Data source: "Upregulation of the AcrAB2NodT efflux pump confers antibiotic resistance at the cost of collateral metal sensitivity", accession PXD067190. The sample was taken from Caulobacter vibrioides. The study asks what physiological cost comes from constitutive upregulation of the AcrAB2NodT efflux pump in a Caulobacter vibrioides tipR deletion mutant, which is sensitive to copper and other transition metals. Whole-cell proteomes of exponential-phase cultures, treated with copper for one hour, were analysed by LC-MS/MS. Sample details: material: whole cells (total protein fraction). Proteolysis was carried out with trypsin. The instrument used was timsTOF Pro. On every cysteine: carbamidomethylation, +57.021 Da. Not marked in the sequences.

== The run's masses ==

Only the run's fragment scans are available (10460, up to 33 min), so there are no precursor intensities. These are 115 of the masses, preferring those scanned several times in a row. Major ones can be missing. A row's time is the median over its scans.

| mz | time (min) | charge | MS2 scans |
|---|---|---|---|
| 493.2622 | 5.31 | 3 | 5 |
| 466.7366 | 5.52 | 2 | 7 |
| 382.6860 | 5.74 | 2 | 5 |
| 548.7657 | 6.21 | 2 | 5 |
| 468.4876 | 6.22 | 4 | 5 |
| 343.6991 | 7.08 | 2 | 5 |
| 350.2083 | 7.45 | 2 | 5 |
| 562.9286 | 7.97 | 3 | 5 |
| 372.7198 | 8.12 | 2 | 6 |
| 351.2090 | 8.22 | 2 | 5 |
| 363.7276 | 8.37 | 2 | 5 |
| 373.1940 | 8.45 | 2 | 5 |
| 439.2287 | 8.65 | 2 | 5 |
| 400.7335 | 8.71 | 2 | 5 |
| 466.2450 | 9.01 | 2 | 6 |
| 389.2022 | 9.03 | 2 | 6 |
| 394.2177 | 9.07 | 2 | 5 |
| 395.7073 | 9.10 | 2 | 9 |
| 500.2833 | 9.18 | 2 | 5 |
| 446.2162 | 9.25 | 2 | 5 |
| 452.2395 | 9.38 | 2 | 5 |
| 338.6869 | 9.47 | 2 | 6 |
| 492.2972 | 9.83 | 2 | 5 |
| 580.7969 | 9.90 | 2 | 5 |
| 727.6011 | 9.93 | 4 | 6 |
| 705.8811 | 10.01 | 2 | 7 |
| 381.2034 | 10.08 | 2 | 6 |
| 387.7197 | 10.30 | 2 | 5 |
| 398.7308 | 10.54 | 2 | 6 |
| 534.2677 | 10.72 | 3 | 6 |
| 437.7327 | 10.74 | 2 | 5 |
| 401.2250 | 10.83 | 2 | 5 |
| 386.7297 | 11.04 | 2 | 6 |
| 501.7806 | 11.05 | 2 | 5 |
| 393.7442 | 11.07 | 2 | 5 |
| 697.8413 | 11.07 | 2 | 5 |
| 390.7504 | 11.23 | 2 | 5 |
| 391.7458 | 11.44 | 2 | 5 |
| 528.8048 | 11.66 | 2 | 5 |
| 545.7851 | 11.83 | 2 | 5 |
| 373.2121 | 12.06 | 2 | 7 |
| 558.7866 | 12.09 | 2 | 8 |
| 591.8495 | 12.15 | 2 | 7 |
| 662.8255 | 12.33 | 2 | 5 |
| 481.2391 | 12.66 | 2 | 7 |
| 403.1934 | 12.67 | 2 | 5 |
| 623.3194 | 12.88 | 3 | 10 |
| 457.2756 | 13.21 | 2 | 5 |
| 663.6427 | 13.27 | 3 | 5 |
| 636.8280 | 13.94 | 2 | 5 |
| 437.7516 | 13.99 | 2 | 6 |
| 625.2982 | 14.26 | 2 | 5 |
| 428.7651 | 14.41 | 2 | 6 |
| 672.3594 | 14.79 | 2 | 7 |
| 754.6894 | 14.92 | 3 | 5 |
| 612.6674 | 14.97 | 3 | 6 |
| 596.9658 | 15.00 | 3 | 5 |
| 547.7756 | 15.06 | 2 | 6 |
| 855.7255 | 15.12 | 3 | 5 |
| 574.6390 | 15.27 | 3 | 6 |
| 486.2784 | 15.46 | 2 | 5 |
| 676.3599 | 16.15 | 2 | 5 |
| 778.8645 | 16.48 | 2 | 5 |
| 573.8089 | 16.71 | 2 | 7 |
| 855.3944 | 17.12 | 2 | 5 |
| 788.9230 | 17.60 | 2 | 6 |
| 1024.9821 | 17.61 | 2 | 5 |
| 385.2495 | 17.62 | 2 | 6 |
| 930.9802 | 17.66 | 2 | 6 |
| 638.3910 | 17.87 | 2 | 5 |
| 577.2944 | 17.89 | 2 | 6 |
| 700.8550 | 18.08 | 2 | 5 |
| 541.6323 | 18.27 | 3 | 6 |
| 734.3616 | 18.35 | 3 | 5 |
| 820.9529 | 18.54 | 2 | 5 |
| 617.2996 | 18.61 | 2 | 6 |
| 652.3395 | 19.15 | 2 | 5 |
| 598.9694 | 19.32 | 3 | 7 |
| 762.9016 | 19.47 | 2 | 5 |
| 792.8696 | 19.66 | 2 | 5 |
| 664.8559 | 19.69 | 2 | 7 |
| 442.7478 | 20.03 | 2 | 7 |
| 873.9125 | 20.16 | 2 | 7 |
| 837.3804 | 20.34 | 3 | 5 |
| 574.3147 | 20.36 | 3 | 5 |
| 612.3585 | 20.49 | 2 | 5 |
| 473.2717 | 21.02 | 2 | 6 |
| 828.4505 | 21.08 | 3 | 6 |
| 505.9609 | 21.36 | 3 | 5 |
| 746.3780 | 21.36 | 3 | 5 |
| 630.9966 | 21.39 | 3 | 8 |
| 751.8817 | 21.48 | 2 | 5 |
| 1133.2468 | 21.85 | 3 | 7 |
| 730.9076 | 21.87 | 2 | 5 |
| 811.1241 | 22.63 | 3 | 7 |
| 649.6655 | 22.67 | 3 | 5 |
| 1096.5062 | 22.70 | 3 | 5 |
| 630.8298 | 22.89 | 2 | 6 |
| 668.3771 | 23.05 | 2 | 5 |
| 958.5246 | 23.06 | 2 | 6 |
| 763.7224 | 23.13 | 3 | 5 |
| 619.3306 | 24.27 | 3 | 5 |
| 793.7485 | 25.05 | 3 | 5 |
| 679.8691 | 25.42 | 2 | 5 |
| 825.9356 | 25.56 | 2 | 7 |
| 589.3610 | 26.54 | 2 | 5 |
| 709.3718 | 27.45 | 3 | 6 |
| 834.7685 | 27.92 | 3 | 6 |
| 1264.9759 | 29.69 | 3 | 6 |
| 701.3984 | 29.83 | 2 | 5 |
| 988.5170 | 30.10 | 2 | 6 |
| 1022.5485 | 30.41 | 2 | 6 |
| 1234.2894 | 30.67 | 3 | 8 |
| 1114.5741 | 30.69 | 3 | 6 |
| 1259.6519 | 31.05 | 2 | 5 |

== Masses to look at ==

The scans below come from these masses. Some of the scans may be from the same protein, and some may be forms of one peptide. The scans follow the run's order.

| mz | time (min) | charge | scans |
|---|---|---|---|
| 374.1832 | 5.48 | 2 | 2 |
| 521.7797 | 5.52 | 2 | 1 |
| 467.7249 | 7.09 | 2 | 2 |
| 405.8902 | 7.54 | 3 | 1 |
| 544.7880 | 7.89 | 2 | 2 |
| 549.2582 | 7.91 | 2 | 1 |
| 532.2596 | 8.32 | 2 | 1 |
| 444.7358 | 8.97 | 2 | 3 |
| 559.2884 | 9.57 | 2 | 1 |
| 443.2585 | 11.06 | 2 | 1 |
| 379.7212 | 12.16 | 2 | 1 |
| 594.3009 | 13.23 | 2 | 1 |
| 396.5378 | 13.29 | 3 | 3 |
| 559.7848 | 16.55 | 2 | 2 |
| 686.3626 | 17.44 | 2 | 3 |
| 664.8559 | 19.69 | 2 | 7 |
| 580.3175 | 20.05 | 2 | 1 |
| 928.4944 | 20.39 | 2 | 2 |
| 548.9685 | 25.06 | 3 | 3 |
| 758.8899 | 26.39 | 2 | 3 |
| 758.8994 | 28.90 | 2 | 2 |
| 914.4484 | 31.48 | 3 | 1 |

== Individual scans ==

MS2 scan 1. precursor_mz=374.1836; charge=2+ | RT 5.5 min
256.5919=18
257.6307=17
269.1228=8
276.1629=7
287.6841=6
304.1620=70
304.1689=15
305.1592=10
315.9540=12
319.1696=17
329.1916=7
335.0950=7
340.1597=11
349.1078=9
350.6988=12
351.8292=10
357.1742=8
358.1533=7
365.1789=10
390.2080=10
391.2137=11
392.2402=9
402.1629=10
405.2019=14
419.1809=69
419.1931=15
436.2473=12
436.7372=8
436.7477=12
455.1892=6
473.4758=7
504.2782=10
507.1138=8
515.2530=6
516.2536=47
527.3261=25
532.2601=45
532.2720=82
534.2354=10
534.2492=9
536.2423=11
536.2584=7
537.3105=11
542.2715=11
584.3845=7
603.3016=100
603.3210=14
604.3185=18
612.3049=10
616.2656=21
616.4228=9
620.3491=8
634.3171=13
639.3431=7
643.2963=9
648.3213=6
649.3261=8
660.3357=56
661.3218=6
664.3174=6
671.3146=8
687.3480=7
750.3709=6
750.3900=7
Peak identities: 304.16 -> y2 +ER, 419.19 -> y3 +D, 532.27 -> y4 +I, 603.30 -> y5 +A, 660.34 -> y6 +G, 402.16 -> y3-NH3, 515.25 -> y4-NH3, 257.63 -> y4-H2O^2, 643.30 -> y6-NH3, 365.18 -> precursor-H2O^2
Top hit: SGAIDER (confidence 0.99)
Source protein: ATP synthase subunit b (atpF, A0A0H3C3F7)

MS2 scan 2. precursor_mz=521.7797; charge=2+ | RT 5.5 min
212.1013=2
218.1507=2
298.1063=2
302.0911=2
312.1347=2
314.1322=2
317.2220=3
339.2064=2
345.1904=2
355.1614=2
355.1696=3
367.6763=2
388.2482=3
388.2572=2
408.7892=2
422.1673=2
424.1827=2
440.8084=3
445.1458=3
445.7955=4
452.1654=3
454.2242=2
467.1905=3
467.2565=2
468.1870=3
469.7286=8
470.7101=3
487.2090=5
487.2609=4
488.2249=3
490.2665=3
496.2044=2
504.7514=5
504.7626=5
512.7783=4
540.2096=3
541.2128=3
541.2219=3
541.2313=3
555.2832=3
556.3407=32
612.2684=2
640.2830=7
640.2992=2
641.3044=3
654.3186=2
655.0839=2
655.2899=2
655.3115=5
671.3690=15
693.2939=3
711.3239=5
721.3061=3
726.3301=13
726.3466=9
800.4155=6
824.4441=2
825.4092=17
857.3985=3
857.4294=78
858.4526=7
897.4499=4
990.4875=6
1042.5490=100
Peak identities: 218.15 -> y2 +AK, 317.22 -> y3 +V, 388.26 -> y4 +A, 556.34 -> y6 +PA, 671.37 -> y7 +D, 800.42 -> y8 +E, 857.43 -> y9 +G, 487.21 -> b5, 655.31 -> b7 +PA, 726.35 -> b8 +A, 825.41 -> b9 +V, 355.16 -> b4-NH3, 512.78 -> precursor-H2O^2, 1042.55 -> precursor
Top hit: GKGEDPAAVAK (confidence 0.99)
Source protein: Parvulin-like PPIase (CC_1894, Q9A732)

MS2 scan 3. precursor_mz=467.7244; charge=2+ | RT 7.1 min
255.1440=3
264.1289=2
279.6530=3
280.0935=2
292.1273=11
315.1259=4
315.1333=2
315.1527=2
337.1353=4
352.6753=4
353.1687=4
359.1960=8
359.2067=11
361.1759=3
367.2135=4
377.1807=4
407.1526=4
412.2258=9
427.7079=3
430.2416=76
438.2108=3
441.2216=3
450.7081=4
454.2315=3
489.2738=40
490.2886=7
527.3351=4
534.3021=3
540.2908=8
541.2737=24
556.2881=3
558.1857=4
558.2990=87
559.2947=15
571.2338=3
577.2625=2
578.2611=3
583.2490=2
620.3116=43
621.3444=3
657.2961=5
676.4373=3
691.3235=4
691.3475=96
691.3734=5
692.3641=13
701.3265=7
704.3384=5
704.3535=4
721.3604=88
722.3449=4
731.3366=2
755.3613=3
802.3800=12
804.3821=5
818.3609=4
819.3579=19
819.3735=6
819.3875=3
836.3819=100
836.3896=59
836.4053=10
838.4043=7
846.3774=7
Peak identities: 489.27 -> y4, 620.31 -> y5 +M, 691.35 -> y6 +A, 315.13 -> b3 +DQA, 802.38 -> y7-NH3
Top hit: DQAMSQVR (confidence 0.80) / something else (confidence 0.20)
Source protein: ATP synthase subunit b (atpF, A0A0H3C3F7), if the peptide is right

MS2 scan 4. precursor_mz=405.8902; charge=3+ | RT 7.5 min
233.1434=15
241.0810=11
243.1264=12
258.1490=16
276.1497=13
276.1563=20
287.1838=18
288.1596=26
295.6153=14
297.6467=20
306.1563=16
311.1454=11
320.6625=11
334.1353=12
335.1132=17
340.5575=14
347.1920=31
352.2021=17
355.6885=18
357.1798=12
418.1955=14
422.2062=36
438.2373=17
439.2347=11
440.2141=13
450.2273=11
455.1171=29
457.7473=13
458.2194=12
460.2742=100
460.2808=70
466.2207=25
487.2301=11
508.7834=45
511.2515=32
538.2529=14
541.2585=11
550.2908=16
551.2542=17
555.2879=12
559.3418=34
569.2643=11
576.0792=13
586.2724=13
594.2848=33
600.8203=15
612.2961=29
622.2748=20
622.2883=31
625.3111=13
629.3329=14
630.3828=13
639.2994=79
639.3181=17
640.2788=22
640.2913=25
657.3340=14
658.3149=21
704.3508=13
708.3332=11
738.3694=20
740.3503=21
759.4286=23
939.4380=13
Peak identities: 276.16 -> y2 +EK, 347.19 -> y3 +A, 460.27 -> y4 +L, 559.34 -> y5 +V, 630.38 -> y6 +A, 759.43 -> y7 +E, 508.78 -> y9^2 +KE, 586.27 -> b5, 258.15 -> y2-H2O, 439.23 -> b4-H2O, 440.21 -> b4-NH3, 569.26 -> b5-NH3, 639.32 -> b6-H2O, 640.29 -> b6-NH3, 738.37 -> b7-H2O
Top hit: QAKEEAVLAEK (confidence 0.99)
Source protein: ATP synthase subunit b (atpF, A0A0H3C3F7)

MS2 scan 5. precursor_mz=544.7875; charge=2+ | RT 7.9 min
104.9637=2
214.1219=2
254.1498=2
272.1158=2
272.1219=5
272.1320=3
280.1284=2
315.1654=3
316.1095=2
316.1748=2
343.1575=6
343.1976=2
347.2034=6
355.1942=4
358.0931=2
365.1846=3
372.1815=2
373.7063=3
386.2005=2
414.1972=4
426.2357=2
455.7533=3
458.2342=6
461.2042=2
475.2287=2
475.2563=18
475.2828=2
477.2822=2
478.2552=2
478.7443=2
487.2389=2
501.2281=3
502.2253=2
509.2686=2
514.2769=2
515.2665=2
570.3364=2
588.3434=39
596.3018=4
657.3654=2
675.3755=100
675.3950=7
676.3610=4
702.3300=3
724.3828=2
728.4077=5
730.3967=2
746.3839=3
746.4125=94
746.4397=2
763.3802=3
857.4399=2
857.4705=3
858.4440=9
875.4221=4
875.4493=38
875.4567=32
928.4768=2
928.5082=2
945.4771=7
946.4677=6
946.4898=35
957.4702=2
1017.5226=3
Peak identities: 347.20 -> y3 +TAR, 475.26 -> y4 +Q, 588.34 -> y5 +I, 675.38 -> y6 +S, 746.41 -> y7 +A, 373.71 -> y7^2, 875.46 -> y8 +E, 946.49 -> y9 +A, 1017.52 -> y10 +A, 509.27 -> y10^2, 214.12 -> b3 +AAA, 343.16 -> b4 +E, 414.20 -> b5 +A, 501.23 -> b6 +S, 458.23 -> y4-NH3, 570.34 -> y5-H2O, 657.37 -> y6-H2O, 728.41 -> y7-H2O, 857.44 -> y8-H2O, 928.48 -> y9-H2O, 596.30 -> b7-H2O, 315.17 -> a4, 386.20 -> a5, 272.12 -> AAE internal, 343.20 -> IQT internal
Top hit: AAAEASIQTAR (confidence 0.99)
Source protein: ATP synthase subunit b (atpF, A0A0H3C3F7)

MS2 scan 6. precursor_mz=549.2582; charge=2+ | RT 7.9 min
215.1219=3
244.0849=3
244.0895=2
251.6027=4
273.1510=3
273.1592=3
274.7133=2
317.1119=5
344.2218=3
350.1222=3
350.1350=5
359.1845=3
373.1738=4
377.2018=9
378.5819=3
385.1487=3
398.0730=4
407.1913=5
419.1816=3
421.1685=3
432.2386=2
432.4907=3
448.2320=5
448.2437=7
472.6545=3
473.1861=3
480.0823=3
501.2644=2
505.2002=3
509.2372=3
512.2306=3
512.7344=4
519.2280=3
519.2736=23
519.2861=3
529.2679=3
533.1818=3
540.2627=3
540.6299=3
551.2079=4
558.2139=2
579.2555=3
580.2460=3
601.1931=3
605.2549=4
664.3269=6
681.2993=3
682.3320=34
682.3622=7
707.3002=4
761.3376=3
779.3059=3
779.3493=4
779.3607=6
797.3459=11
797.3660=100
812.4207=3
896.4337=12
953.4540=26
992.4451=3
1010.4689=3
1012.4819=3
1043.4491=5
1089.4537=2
Peak identities: 377.20 -> y3 +TEK, 448.24 -> y4 +A, 519.27 -> y5 +A, 682.33 -> y6 +Y, 797.37 -> y7 +D, 896.43 -> y8 +V, 953.45 -> y9 +G, 1010.47 -> y10 +G, 501.26 -> y5-H2O, 664.33 -> y6-H2O, 779.36 -> y7-H2O, 350.14 -> DYA internal, 407.19 -> YAAT internal, 421.17 -> DYAA internal
Top hit: SGGVDYAATEK (confidence 0.99)
Source protein: TonB-dependent receptor (CC_1781, Q9A7E2)

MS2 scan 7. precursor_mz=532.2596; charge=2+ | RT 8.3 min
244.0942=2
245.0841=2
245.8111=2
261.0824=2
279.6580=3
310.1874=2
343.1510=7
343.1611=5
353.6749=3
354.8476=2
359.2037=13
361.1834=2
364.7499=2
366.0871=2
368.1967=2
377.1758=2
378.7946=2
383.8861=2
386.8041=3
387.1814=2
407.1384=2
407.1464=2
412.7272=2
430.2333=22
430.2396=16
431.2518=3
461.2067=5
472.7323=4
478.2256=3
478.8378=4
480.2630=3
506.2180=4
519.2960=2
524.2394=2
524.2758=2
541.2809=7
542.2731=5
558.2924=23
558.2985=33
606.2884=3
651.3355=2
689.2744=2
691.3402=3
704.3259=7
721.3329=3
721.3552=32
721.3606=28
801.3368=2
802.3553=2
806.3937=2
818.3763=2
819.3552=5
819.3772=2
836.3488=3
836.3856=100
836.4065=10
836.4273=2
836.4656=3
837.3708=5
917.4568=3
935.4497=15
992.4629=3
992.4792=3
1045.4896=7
Peak identities: 359.20 -> y3 +SPR, 430.24 -> y4 +A, 558.30 -> y5 +Q, 279.66 -> y5^2, 721.36 -> y6 +Y, 361.18 -> y6^2, 836.39 -> y7 +D, 935.45 -> y8 +V, 992.48 -> y9 +G, 343.16 -> b4, 506.22 -> b5 +Y, 541.28 -> y5-NH3, 704.33 -> y6-NH3, 818.38 -> y7-H2O, 819.36 -> y7-NH3, 917.46 -> y8-H2O, 478.23 -> a5, 819.38 -> y7-H2O iso1
Top hit: AGVDYQASPR (confidence 0.99)
Source protein: Outer membrane protein, putative (CC_2094, Q9A6J9)

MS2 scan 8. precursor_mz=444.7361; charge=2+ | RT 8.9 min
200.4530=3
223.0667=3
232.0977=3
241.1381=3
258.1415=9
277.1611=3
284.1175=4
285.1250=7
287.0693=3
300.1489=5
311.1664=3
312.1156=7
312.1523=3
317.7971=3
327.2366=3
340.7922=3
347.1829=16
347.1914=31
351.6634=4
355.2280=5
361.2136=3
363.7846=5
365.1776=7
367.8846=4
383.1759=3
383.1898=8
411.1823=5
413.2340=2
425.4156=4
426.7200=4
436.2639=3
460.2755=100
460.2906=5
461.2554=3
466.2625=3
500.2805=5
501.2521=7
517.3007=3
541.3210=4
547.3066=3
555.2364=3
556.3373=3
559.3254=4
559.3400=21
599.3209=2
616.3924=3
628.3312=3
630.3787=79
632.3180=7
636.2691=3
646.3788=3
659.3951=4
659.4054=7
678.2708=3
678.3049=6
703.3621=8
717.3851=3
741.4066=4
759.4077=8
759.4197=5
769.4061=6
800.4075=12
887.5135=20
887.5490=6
Relative to scan 4, this peptide measures about 327.19 Da lighter. The peaks in common include that scan's y3, y4, y5, y6 and y7.
Peak identities: 347.19 -> y3 +AEK, 460.28 -> y4 +L, 559.34 -> y5 +V, 630.38 -> y6 +A, 759.42 -> y7 +E, 258.14 -> y2-H2O, 741.41 -> y7-H2O, 312.12 -> b3-H2O, 411.18 -> b4-H2O, 413.23 -> EAVL internal
Top hit: EEAVLAEK (confidence 0.99)
Source protein: ATP synthase subunit b (atpF, A0A0H3C3F7)

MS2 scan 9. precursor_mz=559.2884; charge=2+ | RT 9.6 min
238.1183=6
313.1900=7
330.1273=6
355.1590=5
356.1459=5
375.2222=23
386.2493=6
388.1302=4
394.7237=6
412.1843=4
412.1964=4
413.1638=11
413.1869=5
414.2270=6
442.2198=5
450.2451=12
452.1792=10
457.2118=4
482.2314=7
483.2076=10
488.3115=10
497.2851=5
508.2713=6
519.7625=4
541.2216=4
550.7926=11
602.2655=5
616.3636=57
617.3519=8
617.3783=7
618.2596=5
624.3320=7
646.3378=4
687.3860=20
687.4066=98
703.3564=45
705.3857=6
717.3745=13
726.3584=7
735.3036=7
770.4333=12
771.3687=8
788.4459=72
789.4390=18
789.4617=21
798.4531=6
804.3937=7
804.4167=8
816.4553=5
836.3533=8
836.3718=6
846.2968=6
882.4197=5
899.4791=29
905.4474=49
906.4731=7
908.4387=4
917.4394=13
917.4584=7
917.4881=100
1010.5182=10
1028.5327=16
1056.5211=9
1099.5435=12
Peak identities: 375.22 -> y3 +VEK, 616.36 -> y6 +GAI, 687.41 -> y7 +A, 788.45 -> y8 +T, 394.72 -> y8^2, 917.49 -> y9 +E, 330.13 -> b3 +AEE, 770.43 -> y8-H2O, 899.48 -> y9-H2O, 450.25 -> y9-H2O^2, 413.16 -> b4-H2O, 541.22 -> b6-H2O
Top hit: AEETAGAIVEK (confidence 0.99)
Source protein: ATP synthase subunit b (atpF, A0A0H3C3F7)

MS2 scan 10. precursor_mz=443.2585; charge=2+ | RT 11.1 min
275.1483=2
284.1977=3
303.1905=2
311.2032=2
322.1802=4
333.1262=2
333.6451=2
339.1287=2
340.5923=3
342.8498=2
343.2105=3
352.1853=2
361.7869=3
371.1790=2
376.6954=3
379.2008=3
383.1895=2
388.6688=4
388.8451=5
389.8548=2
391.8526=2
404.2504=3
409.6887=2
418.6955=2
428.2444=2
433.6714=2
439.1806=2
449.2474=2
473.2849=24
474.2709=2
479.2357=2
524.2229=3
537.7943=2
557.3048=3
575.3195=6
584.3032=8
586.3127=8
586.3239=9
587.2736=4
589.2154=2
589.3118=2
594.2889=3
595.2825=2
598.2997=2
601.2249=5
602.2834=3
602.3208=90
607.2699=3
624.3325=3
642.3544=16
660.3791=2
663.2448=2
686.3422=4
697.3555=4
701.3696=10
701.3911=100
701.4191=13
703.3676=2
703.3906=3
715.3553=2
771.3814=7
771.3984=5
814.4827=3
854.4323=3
Peak identities: 473.28 -> y4, 602.32 -> y5 +E, 701.39 -> y6 +V, 814.48 -> y7 +L, 284.20 -> b3 +ALV
Top hit: ALVEAVQR (confidence 0.90)
Source protein: NYN domain-containing protein (CA606_03985, A0A290MWJ2)

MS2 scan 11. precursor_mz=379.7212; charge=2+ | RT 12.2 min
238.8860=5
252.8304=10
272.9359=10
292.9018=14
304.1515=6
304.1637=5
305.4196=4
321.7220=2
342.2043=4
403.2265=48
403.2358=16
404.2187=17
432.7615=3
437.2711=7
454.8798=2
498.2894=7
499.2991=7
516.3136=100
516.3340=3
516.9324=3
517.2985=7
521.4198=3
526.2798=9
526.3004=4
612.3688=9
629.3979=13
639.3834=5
Peak identities: 403.23 -> y4, 516.31 -> y5 +I, 629.40 -> y6 +L, 498.29 -> b5, 612.37 -> y6-NH3
Top hit: ELIAANK (confidence 0.98)
Source protein: ParB/RepB/Spo0J family partition protein (CA606_18070, A0A290MW14)

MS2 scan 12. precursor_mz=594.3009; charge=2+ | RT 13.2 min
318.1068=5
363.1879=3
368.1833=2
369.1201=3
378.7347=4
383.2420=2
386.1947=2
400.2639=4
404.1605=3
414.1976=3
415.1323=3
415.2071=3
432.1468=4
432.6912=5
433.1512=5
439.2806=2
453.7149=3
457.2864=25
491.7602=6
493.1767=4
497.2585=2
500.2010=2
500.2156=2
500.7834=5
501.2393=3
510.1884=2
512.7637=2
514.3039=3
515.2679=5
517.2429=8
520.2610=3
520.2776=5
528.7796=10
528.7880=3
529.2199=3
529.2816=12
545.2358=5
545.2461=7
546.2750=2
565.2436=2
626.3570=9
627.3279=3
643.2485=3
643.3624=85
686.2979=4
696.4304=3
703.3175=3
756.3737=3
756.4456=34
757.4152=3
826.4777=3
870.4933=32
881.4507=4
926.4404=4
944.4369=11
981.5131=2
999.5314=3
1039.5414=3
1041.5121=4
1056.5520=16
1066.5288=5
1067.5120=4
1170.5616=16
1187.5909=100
Peak identities: 400.26 -> y3 +RPK, 457.29 -> y4 +G, 643.36 -> y5 +W, 756.45 -> y6 +L, 870.49 -> y7 +N, 999.53 -> y8 +E, 1056.55 -> y9 +G, 528.78 -> y9^2, 318.11 -> b3 +MGE, 432.15 -> b4 +N, 545.24 -> b5 +L, 944.44 -> b8 +WGR, 383.24 -> y3-NH3, 981.51 -> y8-H2O, 491.76 -> y8-NH3^2, 520.26 -> y9-NH3^2, 404.16 -> a4, 517.24 -> a5, 1187.59 -> precursor, 414.20 -> GENL internal, 497.26 -> WGRP internal, 529.28 -> y9^2 iso1
Top hit: MGENLWGRPK (confidence 0.99)
Source protein: Small ribosomal subunit protein uS4 (rpsD, Q9A5D9)

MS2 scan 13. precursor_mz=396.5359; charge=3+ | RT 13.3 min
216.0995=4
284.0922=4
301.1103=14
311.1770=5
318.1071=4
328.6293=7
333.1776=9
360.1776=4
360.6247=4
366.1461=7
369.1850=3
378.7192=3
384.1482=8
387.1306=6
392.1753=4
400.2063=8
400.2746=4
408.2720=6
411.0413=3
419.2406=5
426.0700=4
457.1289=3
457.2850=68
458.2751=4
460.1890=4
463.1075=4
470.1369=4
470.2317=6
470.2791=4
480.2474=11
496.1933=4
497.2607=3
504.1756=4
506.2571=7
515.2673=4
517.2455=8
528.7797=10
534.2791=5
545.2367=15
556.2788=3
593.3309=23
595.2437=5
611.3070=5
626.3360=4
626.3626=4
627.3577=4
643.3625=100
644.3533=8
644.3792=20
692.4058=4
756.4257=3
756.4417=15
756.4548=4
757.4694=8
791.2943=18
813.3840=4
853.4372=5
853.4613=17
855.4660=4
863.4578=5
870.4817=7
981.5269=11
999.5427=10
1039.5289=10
Same neutral mass as scan 12, in a different charge state and at about the same time. Recurring here: scan 12's b5, y3, y4, y5, y6, y7, y8 and y9^2.
Peak identities: 400.27 -> y3 +RPK, 457.29 -> y4 +G, 643.36 -> y5 +W, 756.45 -> y6 +L, 870.48 -> y7 +N, 999.54 -> y8 +E, 528.78 -> y9^2 +G, 318.11 -> b3 +MGE, 545.24 -> b5 +NL, 626.34 -> y5-NH3, 853.46 -> y7-NH3, 981.53 -> y8-H2O, 1039.53 -> y9-NH3, 301.11 -> GEN internal, 400.21 -> WGR internal, 497.26 -> WGRP internal
Top hit: MGENLWGRPK (confidence 0.99)
Source protein: Small ribosomal subunit protein uS4 (rpsD, Q9A5D9)

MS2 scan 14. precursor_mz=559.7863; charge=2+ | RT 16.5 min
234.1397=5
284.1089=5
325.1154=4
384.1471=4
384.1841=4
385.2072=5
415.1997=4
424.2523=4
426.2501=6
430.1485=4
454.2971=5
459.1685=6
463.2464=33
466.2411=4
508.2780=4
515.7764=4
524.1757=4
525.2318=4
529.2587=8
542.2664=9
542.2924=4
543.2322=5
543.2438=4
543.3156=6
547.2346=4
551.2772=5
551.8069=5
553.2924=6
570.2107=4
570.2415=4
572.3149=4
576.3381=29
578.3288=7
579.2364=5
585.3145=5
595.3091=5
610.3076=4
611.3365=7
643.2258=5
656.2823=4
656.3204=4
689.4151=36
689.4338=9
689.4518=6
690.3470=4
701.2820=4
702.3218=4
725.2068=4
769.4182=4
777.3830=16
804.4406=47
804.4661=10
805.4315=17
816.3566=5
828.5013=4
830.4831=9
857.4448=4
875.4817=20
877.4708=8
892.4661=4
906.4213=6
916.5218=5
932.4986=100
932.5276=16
Peak identities: 234.14 -> y2 +SK, 463.25 -> y5 +SAA, 576.34 -> y6 +I, 689.42 -> y7 +L, 804.44 -> y8 +D, 875.48 -> y9 +A, 932.50 -> y10 +G, 430.15 -> b5, 543.24 -> b6 +L, 656.32 -> b7 +I, 525.23 -> b6-H2O, 551.28 -> precursor-NH3^2
Top hit: DAGADLISAASK (confidence 0.80) / DAGADLLSAASK (confidence 0.20)
These differ only by I and L, which have the same mass.
Source protein: Parvulin-like PPIase (CC_1894, Q9A732)

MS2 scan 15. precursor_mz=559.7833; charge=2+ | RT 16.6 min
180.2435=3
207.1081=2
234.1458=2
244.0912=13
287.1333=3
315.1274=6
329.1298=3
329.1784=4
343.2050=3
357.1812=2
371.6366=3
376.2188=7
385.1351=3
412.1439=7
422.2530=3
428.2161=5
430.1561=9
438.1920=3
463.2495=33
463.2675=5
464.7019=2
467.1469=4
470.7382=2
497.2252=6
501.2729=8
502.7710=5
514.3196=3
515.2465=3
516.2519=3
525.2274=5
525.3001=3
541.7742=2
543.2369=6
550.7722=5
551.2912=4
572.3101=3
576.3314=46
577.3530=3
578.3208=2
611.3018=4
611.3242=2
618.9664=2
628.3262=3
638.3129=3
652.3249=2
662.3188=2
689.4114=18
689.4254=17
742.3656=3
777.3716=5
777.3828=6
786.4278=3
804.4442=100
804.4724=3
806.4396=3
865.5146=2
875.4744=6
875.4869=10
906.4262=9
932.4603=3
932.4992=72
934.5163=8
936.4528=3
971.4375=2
Peak identities: 234.15 -> y2 +SK, 376.22 -> y4 +AA, 463.25 -> y5 +S, 576.33 -> y6 +I, 689.43 -> y7 +L, 804.44 -> y8 +D, 875.49 -> y9 +A, 932.50 -> y10 +G, 244.09 -> b3 +DAG, 315.13 -> b4 +A, 430.16 -> b5 +D, 543.24 -> b6 +L, 786.43 -> y8-H2O, 412.14 -> b5-H2O, 525.23 -> b6-H2O, 638.31 -> b7-H2O, 287.13 -> a4, 515.25 -> a6, 550.77 -> precursor-H2O^2
Top hit: DAGADLISAASK (confidence 0.80) / DAGADLLSAASK (confidence 0.20)
These differ only by I and L, which have the same mass.
Source protein: Parvulin-like PPIase (CC_1894, Q9A732)

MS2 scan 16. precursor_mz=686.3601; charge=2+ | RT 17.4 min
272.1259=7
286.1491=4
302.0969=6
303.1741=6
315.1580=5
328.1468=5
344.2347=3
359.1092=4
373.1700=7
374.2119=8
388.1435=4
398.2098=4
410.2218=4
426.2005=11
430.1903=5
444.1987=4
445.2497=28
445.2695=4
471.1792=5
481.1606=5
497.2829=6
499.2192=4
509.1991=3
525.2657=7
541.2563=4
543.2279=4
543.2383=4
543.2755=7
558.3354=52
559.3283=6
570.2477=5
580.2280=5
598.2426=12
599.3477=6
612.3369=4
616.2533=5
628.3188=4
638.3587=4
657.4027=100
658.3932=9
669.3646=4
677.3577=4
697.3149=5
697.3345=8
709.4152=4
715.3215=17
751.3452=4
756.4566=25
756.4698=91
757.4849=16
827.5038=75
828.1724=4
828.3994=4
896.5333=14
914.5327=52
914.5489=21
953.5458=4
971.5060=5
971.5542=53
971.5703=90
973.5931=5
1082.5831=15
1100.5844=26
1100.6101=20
Peak identities: 303.17 -> y3 +GAR, 374.21 -> y4 +A, 445.25 -> y5 +A, 558.34 -> y6 +L, 657.40 -> y7 +V, 756.47 -> y8 +V, 827.50 -> y9 +A, 914.55 -> y10 +S, 971.57 -> y11 +G, 1100.61 -> y12 +E, 272.13 -> b3 +GDV, 616.25 -> b7, 715.32 -> b8 +V, 286.15 -> y3-NH3, 896.53 -> y10-H2O, 953.55 -> y11-H2O, 1082.58 -> y12-H2O, 598.24 -> b7-H2O, 697.31 -> b8-H2O, 677.36 -> precursor-H2O^2, 373.17 -> VEGS internal
Top hit: GDVEGSAVVLAAGAR (confidence 0.99)
Source protein: Outer membrane protein, putative (CC_2094, Q9A6J9)

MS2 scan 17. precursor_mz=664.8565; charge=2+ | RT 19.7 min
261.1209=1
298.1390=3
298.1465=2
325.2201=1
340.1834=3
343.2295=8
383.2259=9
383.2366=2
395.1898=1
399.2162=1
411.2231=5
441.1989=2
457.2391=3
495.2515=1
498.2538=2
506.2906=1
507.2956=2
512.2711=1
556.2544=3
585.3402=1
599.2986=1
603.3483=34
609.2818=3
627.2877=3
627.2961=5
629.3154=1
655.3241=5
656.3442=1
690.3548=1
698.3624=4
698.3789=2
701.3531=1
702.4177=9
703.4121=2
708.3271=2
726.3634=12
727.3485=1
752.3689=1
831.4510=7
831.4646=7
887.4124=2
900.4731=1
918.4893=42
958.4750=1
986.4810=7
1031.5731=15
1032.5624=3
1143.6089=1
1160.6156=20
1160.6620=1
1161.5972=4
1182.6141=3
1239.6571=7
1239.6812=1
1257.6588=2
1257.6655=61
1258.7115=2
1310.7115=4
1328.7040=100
Peak identities: 343.23 -> y3 +PVK, 506.29 -> y4 +Y, 603.35 -> y5 +P, 702.42 -> y6 +V, 831.46 -> y7 +E, 918.49 -> y8 +S, 1031.57 -> y9 +L, 1160.62 -> y10 +E, 1257.67 -> y11 +P, 298.14 -> b3 +APE, 411.22 -> b4 +L, 498.25 -> b5 +S, 627.30 -> b6 +E, 726.36 -> b7 +V, 986.48 -> b9 +PY, 325.22 -> y3-H2O, 900.47 -> y8-H2O, 1239.66 -> y11-H2O, 609.28 -> b6-H2O, 383.23 -> a4, 599.30 -> a6, 656.34 -> precursor-NH3^2, 1328.70 -> precursor, 261.12 -> PY internal, 340.18 -> PEL internal, 655.32 -> PELSEV internal
Top hit: APELSEVPYPVK (confidence 0.99)
Source protein: Small ribosomal subunit protein uS4 (rpsD, Q9A5D9)

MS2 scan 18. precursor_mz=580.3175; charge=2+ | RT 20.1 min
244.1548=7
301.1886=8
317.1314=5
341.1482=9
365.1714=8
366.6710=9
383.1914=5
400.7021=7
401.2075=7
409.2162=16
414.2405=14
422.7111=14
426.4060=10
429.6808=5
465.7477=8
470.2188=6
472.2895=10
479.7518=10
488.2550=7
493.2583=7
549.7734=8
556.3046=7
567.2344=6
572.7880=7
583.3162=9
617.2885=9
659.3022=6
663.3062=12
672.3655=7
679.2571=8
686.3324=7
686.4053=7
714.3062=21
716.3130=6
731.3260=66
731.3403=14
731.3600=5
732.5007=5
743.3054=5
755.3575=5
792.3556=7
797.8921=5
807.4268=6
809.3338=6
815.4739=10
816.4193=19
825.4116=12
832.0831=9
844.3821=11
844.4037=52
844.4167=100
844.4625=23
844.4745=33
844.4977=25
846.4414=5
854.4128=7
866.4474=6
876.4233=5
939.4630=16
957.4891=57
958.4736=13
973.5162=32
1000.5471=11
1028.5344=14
Peak identities: 401.21 -> b4, 488.26 -> b5 +S, 617.29 -> b6 +E, 731.33 -> b7 +N, 844.42 -> b8 +L, 422.71 -> b8^2, 957.49 -> b9 +I, 1028.53 -> b10 +A, 714.31 -> b7-NH3, 816.42 -> a8, 1000.55 -> a10
Top hit: KGNTSENLIAL (confidence 0.99)
Source protein: Small ribosomal subunit protein uS4 (rpsD, Q9A5D9)

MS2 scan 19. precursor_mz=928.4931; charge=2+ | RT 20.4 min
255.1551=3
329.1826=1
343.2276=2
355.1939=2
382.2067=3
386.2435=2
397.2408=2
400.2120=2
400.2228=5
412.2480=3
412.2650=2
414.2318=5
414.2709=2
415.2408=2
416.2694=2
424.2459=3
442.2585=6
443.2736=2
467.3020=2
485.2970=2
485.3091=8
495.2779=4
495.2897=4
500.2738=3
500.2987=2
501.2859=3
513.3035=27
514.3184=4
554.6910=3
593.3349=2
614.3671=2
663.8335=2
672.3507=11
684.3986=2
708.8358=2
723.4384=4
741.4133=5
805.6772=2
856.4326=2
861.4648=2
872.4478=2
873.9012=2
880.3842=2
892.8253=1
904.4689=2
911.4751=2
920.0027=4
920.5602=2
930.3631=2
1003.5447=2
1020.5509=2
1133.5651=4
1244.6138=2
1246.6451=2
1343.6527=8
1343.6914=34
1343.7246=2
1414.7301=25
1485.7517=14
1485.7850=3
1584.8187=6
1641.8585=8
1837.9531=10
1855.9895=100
Peak identities: 500.27 -> y4, 684.40 -> y6 +AI, 741.41 -> y7 +G, 1133.57 -> y10 +NDY, 1246.65 -> y11 +I, 1343.69 -> y12 +P, 672.35 -> y12^2, 1414.73 -> y13 +A, 1485.79 -> y14 +A, 1584.82 -> y15 +V, 1641.86 -> y16 +G, 442.26 -> b5, 513.30 -> b6 +A, 723.44 -> b8 +PI, 355.19 -> y3-NH3, 663.83 -> y12-NH3^2, 495.29 -> b6-H2O, 414.27 -> a5, 485.31 -> a6, 920.00 -> precursor-NH3^2, 1855.99 -> precursor, 329.18 -> TGVA internal
Top hit: LTGVAAPINDYGAIQQPK (confidence 0.99)
Source protein: TonB-dependent receptor (CC_1781, Q9A7E2)

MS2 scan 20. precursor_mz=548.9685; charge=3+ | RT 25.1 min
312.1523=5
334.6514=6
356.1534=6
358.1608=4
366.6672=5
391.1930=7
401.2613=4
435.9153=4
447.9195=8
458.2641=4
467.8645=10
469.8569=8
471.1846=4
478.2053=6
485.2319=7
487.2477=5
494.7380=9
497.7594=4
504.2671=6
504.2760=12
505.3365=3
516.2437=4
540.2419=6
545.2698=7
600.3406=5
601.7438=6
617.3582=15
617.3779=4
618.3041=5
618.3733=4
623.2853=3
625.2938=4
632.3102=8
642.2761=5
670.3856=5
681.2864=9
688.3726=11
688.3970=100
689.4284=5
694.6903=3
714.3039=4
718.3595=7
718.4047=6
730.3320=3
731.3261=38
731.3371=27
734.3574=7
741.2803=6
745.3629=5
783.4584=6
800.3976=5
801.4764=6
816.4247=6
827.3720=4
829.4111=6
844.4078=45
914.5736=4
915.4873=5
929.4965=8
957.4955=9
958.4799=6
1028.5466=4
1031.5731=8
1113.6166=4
Relative to scan 18, this peptide measures about 485.26 Da heavier. The peaks in common include scan 18's b7, b8, b9 and b10.
Peak identities: 391.19 -> y3 +ESR, 504.28 -> y4 +L, 617.36 -> y5 +L, 688.40 -> y6 +A, 801.48 -> y7 +I, 914.57 -> y8 +L, 731.34 -> b7, 844.41 -> b8 +L, 957.50 -> b9 +I, 1028.55 -> b10 +A, 487.25 -> y4-NH3, 600.34 -> y5-NH3, 670.39 -> y6-H2O, 783.46 -> y7-H2O, 714.30 -> b7-NH3, 929.50 -> a9
Top hit: KGNTSENLIALLESR (confidence 0.90)
Source protein: Small ribosomal subunit protein uS4 (rpsD, Q9A5D9)

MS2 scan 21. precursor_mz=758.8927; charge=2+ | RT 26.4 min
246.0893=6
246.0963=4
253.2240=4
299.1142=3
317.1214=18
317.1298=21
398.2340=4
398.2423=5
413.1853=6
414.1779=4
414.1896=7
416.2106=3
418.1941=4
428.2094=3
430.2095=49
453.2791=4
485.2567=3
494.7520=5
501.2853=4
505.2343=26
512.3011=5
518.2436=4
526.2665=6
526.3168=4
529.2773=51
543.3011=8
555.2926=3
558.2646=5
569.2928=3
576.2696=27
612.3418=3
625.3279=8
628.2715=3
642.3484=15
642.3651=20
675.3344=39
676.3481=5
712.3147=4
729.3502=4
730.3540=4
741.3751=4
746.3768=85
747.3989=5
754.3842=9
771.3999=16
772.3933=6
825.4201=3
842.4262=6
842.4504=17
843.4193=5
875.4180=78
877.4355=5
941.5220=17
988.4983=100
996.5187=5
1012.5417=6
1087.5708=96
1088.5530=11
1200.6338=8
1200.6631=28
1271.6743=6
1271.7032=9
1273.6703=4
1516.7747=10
Peak identities: 505.23 -> y4, 576.27 -> y5 +A, 675.33 -> y6 +V, 746.38 -> y7 +A, 875.42 -> y8 +E, 988.50 -> y9 +L, 494.75 -> y9^2, 1087.57 -> y10 +V, 1200.66 -> y11 +L, 1271.70 -> y12 +A, 246.09 -> b2 +NM, 317.13 -> b3 +A, 430.21 -> b4 +L, 529.28 -> b5 +V, 642.37 -> b6 +L, 771.40 -> b7 +E, 842.45 -> b8 +A, 941.52 -> b9 +V, 1012.54 -> b10 +A, 558.26 -> y5-H2O, 729.35 -> y7-NH3, 299.11 -> b3-H2O, 413.19 -> b4-NH3, 625.33 -> b6-NH3, 754.38 -> b7-NH3, 825.42 -> b8-NH3, 501.29 -> a5, 1516.77 -> precursor
Top hit: NMALVLEAVASNER (confidence 0.99)
Source protein: Small ribosomal subunit protein uS4 (rpsD, Q9A5D9)

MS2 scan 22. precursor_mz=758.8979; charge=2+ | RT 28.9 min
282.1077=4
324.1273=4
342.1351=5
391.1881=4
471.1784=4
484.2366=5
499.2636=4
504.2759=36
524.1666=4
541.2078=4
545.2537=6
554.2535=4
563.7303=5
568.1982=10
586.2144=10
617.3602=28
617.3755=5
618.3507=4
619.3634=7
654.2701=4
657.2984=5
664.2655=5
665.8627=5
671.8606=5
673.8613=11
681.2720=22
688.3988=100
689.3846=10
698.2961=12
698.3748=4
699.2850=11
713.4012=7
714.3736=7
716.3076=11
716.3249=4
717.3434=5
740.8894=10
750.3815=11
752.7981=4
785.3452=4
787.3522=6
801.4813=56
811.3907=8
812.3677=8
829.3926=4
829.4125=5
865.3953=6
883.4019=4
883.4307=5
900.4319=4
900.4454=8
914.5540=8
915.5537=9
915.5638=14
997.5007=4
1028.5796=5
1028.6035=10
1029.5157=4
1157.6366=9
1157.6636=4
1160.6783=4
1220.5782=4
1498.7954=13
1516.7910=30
Against scan 20, this peptide measures about 128.10 Da lighter. The peaks in common include scan 20's y3, y4, y5, y6, y7 and y8. Moved by the same mass: that scan's b9 to 829.41 (b8 here), b10 to 900.45 (b9 here).
Peak identities: 391.19 -> y3 +ESR, 504.28 -> y4 +L, 617.36 -> y5 +L, 688.40 -> y6 +A, 801.48 -> y7 +I, 914.55 -> y8 +L, 1028.60 -> y9 +N, 1157.66 -> y10 +E, 716.32 -> b7, 829.41 -> b8 +I, 900.45 -> b9 +A, 342.14 -> b4-H2O, 471.18 -> b5-H2O, 586.21 -> b6-NH3, 699.29 -> b7-NH3, 811.39 -> b8-H2O, 812.37 -> b8-NH3, 883.40 -> b9-NH3, 750.38 -> precursor-NH3^2, 1516.79 -> precursor
Top hit: GNTSENLIALLESR (confidence 0.99)
Source protein: Small ribosomal subunit protein uS4 (rpsD, Q9A5D9)

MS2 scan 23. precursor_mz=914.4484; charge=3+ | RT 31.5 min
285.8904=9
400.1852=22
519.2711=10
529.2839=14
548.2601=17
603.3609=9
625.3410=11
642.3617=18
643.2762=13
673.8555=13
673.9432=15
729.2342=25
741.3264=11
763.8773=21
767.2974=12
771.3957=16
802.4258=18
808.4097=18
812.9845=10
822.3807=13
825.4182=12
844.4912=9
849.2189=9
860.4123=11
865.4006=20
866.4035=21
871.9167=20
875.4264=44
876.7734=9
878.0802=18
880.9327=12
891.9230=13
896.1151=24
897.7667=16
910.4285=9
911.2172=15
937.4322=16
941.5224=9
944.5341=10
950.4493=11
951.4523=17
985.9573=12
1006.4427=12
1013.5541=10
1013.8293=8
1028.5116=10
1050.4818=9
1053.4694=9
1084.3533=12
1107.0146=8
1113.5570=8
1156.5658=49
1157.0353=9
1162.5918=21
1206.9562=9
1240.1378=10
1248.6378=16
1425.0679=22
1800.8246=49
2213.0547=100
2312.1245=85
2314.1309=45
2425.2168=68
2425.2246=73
Compared with scan 21, this peptide measures about 1224.55 Da heavier. The peaks in common include that scan's b5, b6, b7 and b9. Shifted by that mass, divided by the ion's charge: scan 21's y5 to 1800.82 (y16 here), y9 to 2213.05 (y20 here), y9^2 to 1107.01 (y20^2 here), y10 to 2312.12 (y21 here), y11 to 2425.22 (y22 here).
Peak identities: 519.27 -> y5, 910.43 -> y8 +EYV, 865.40 -> y15^2, 1800.82 -> y16 +A, 950.45 -> y17^2 +V, 985.96 -> y18^2 +A, 1050.48 -> y19^2 +E, 2213.05 -> y20 +L, 1107.01 -> y20^2, 2312.12 -> y21 +V, 1156.57 -> y21^2, 2425.22 -> y22 +L, 1248.64 -> y23^2 +A, 529.28 -> b5, 642.36 -> b6 +L, 771.40 -> b7 +E, 941.52 -> b9 +AV, 880.93 -> b16^2, 891.92 -> y16-H2O^2, 1240.14 -> y23-NH3^2, 625.34 -> b6-NH3, 825.42 -> b8-NH3, 871.92 -> b16-H2O^2
Top hit: NMALVLEAVASNERDFAEYVSVDAK (confidence 0.90)
Source protein: Small ribosomal subunit protein uS4 (rpsD, Q9A5D9)

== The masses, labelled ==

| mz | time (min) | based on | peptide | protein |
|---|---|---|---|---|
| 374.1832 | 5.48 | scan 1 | SGAIDER | atpF |
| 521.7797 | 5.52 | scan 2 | GKGEDPAAVAK | Parvulin-like PPIase (Q9A732) |
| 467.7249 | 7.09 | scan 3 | DQAMSQVR (uncertain) | atpF, if the peptide is right |
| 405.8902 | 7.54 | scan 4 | QAKEEAVLAEK | atpF |
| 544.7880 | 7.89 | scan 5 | AAAEASIQTAR | atpF |
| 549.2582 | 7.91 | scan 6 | SGGVDYAATEK | TonB-dependent receptor (Q9A7E2) |
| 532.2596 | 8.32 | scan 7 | AGVDYQASPR | Outer membrane protein, putative (Q9A6J9) |
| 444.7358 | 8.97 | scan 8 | EEAVLAEK | atpF |
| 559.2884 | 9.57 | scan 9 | AEETAGAIVEK | atpF |
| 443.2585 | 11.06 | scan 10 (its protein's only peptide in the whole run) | ALVEAVQR | NYN domain-containing protein (A0A290MWJ2) (rests on one peptide) |
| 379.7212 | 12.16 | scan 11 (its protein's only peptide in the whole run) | ELIAANK | ParB/RepB/Spo0J family partition protein (A0A290MW14) (rests on one peptide) |
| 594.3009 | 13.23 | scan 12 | MGENLWGRPK | rpsD |
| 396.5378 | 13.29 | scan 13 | MGENLWGRPK | rpsD |
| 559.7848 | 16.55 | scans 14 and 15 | DAGADLISAASK (I or L uncertain) | Parvulin-like PPIase (Q9A732) |
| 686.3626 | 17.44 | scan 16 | GDVEGSAVVLAAGAR | Outer membrane protein, putative (Q9A6J9) |
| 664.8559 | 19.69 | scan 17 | APELSEVPYPVK | rpsD |
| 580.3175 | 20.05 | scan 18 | KGNTSENLIAL | rpsD |
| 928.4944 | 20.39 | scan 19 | LTGVAAPINDYGAIQQPK | TonB-dependent receptor (Q9A7E2) |
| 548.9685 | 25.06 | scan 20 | KGNTSENLIALLESR | rpsD |
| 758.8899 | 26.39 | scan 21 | NMALVLEAVASNER | rpsD |
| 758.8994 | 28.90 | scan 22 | GNTSENLIALLESR | rpsD |
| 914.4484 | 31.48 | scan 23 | NMALVLEAVASNERDFAEYVSVDAK | rpsD |

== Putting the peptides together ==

- Scans 1, 4, 5, 8 and 9: 5 peptides of ATP synthase subunit b (atpF, A0A0H3C3F7). These scans cover residues 57-63, 118-128, 130-140 and 151-161 of its 177 residues. Scan 3 may belong here too.
- Scans 2, 14 and 15: 2 peptides of Parvulin-like PPIase (CC_1894, Q9A732). These scans cover residues 298-308 and 400-411 of its 654 residues.
- Scans 6 and 19: 2 peptides of TonB-dependent receptor (CC_1781, Q9A7E2). These scans cover residues 421-438 and 583-593 of its 677 residues.
- Scans 7 and 16: 2 peptides of Outer membrane protein, putative (CC_2094, Q9A6J9). These scans cover residues 331-340 and 415-429 of its 432 residues.
- Scans 12, 13, 17, 18, 20, 21, 22 and 23: 7 peptides of Small ribosomal subunit protein uS4 (rpsD, Q9A5D9). These scans cover residues 15-24, 81-95, 149-173 and 182-193 of its 205 residues.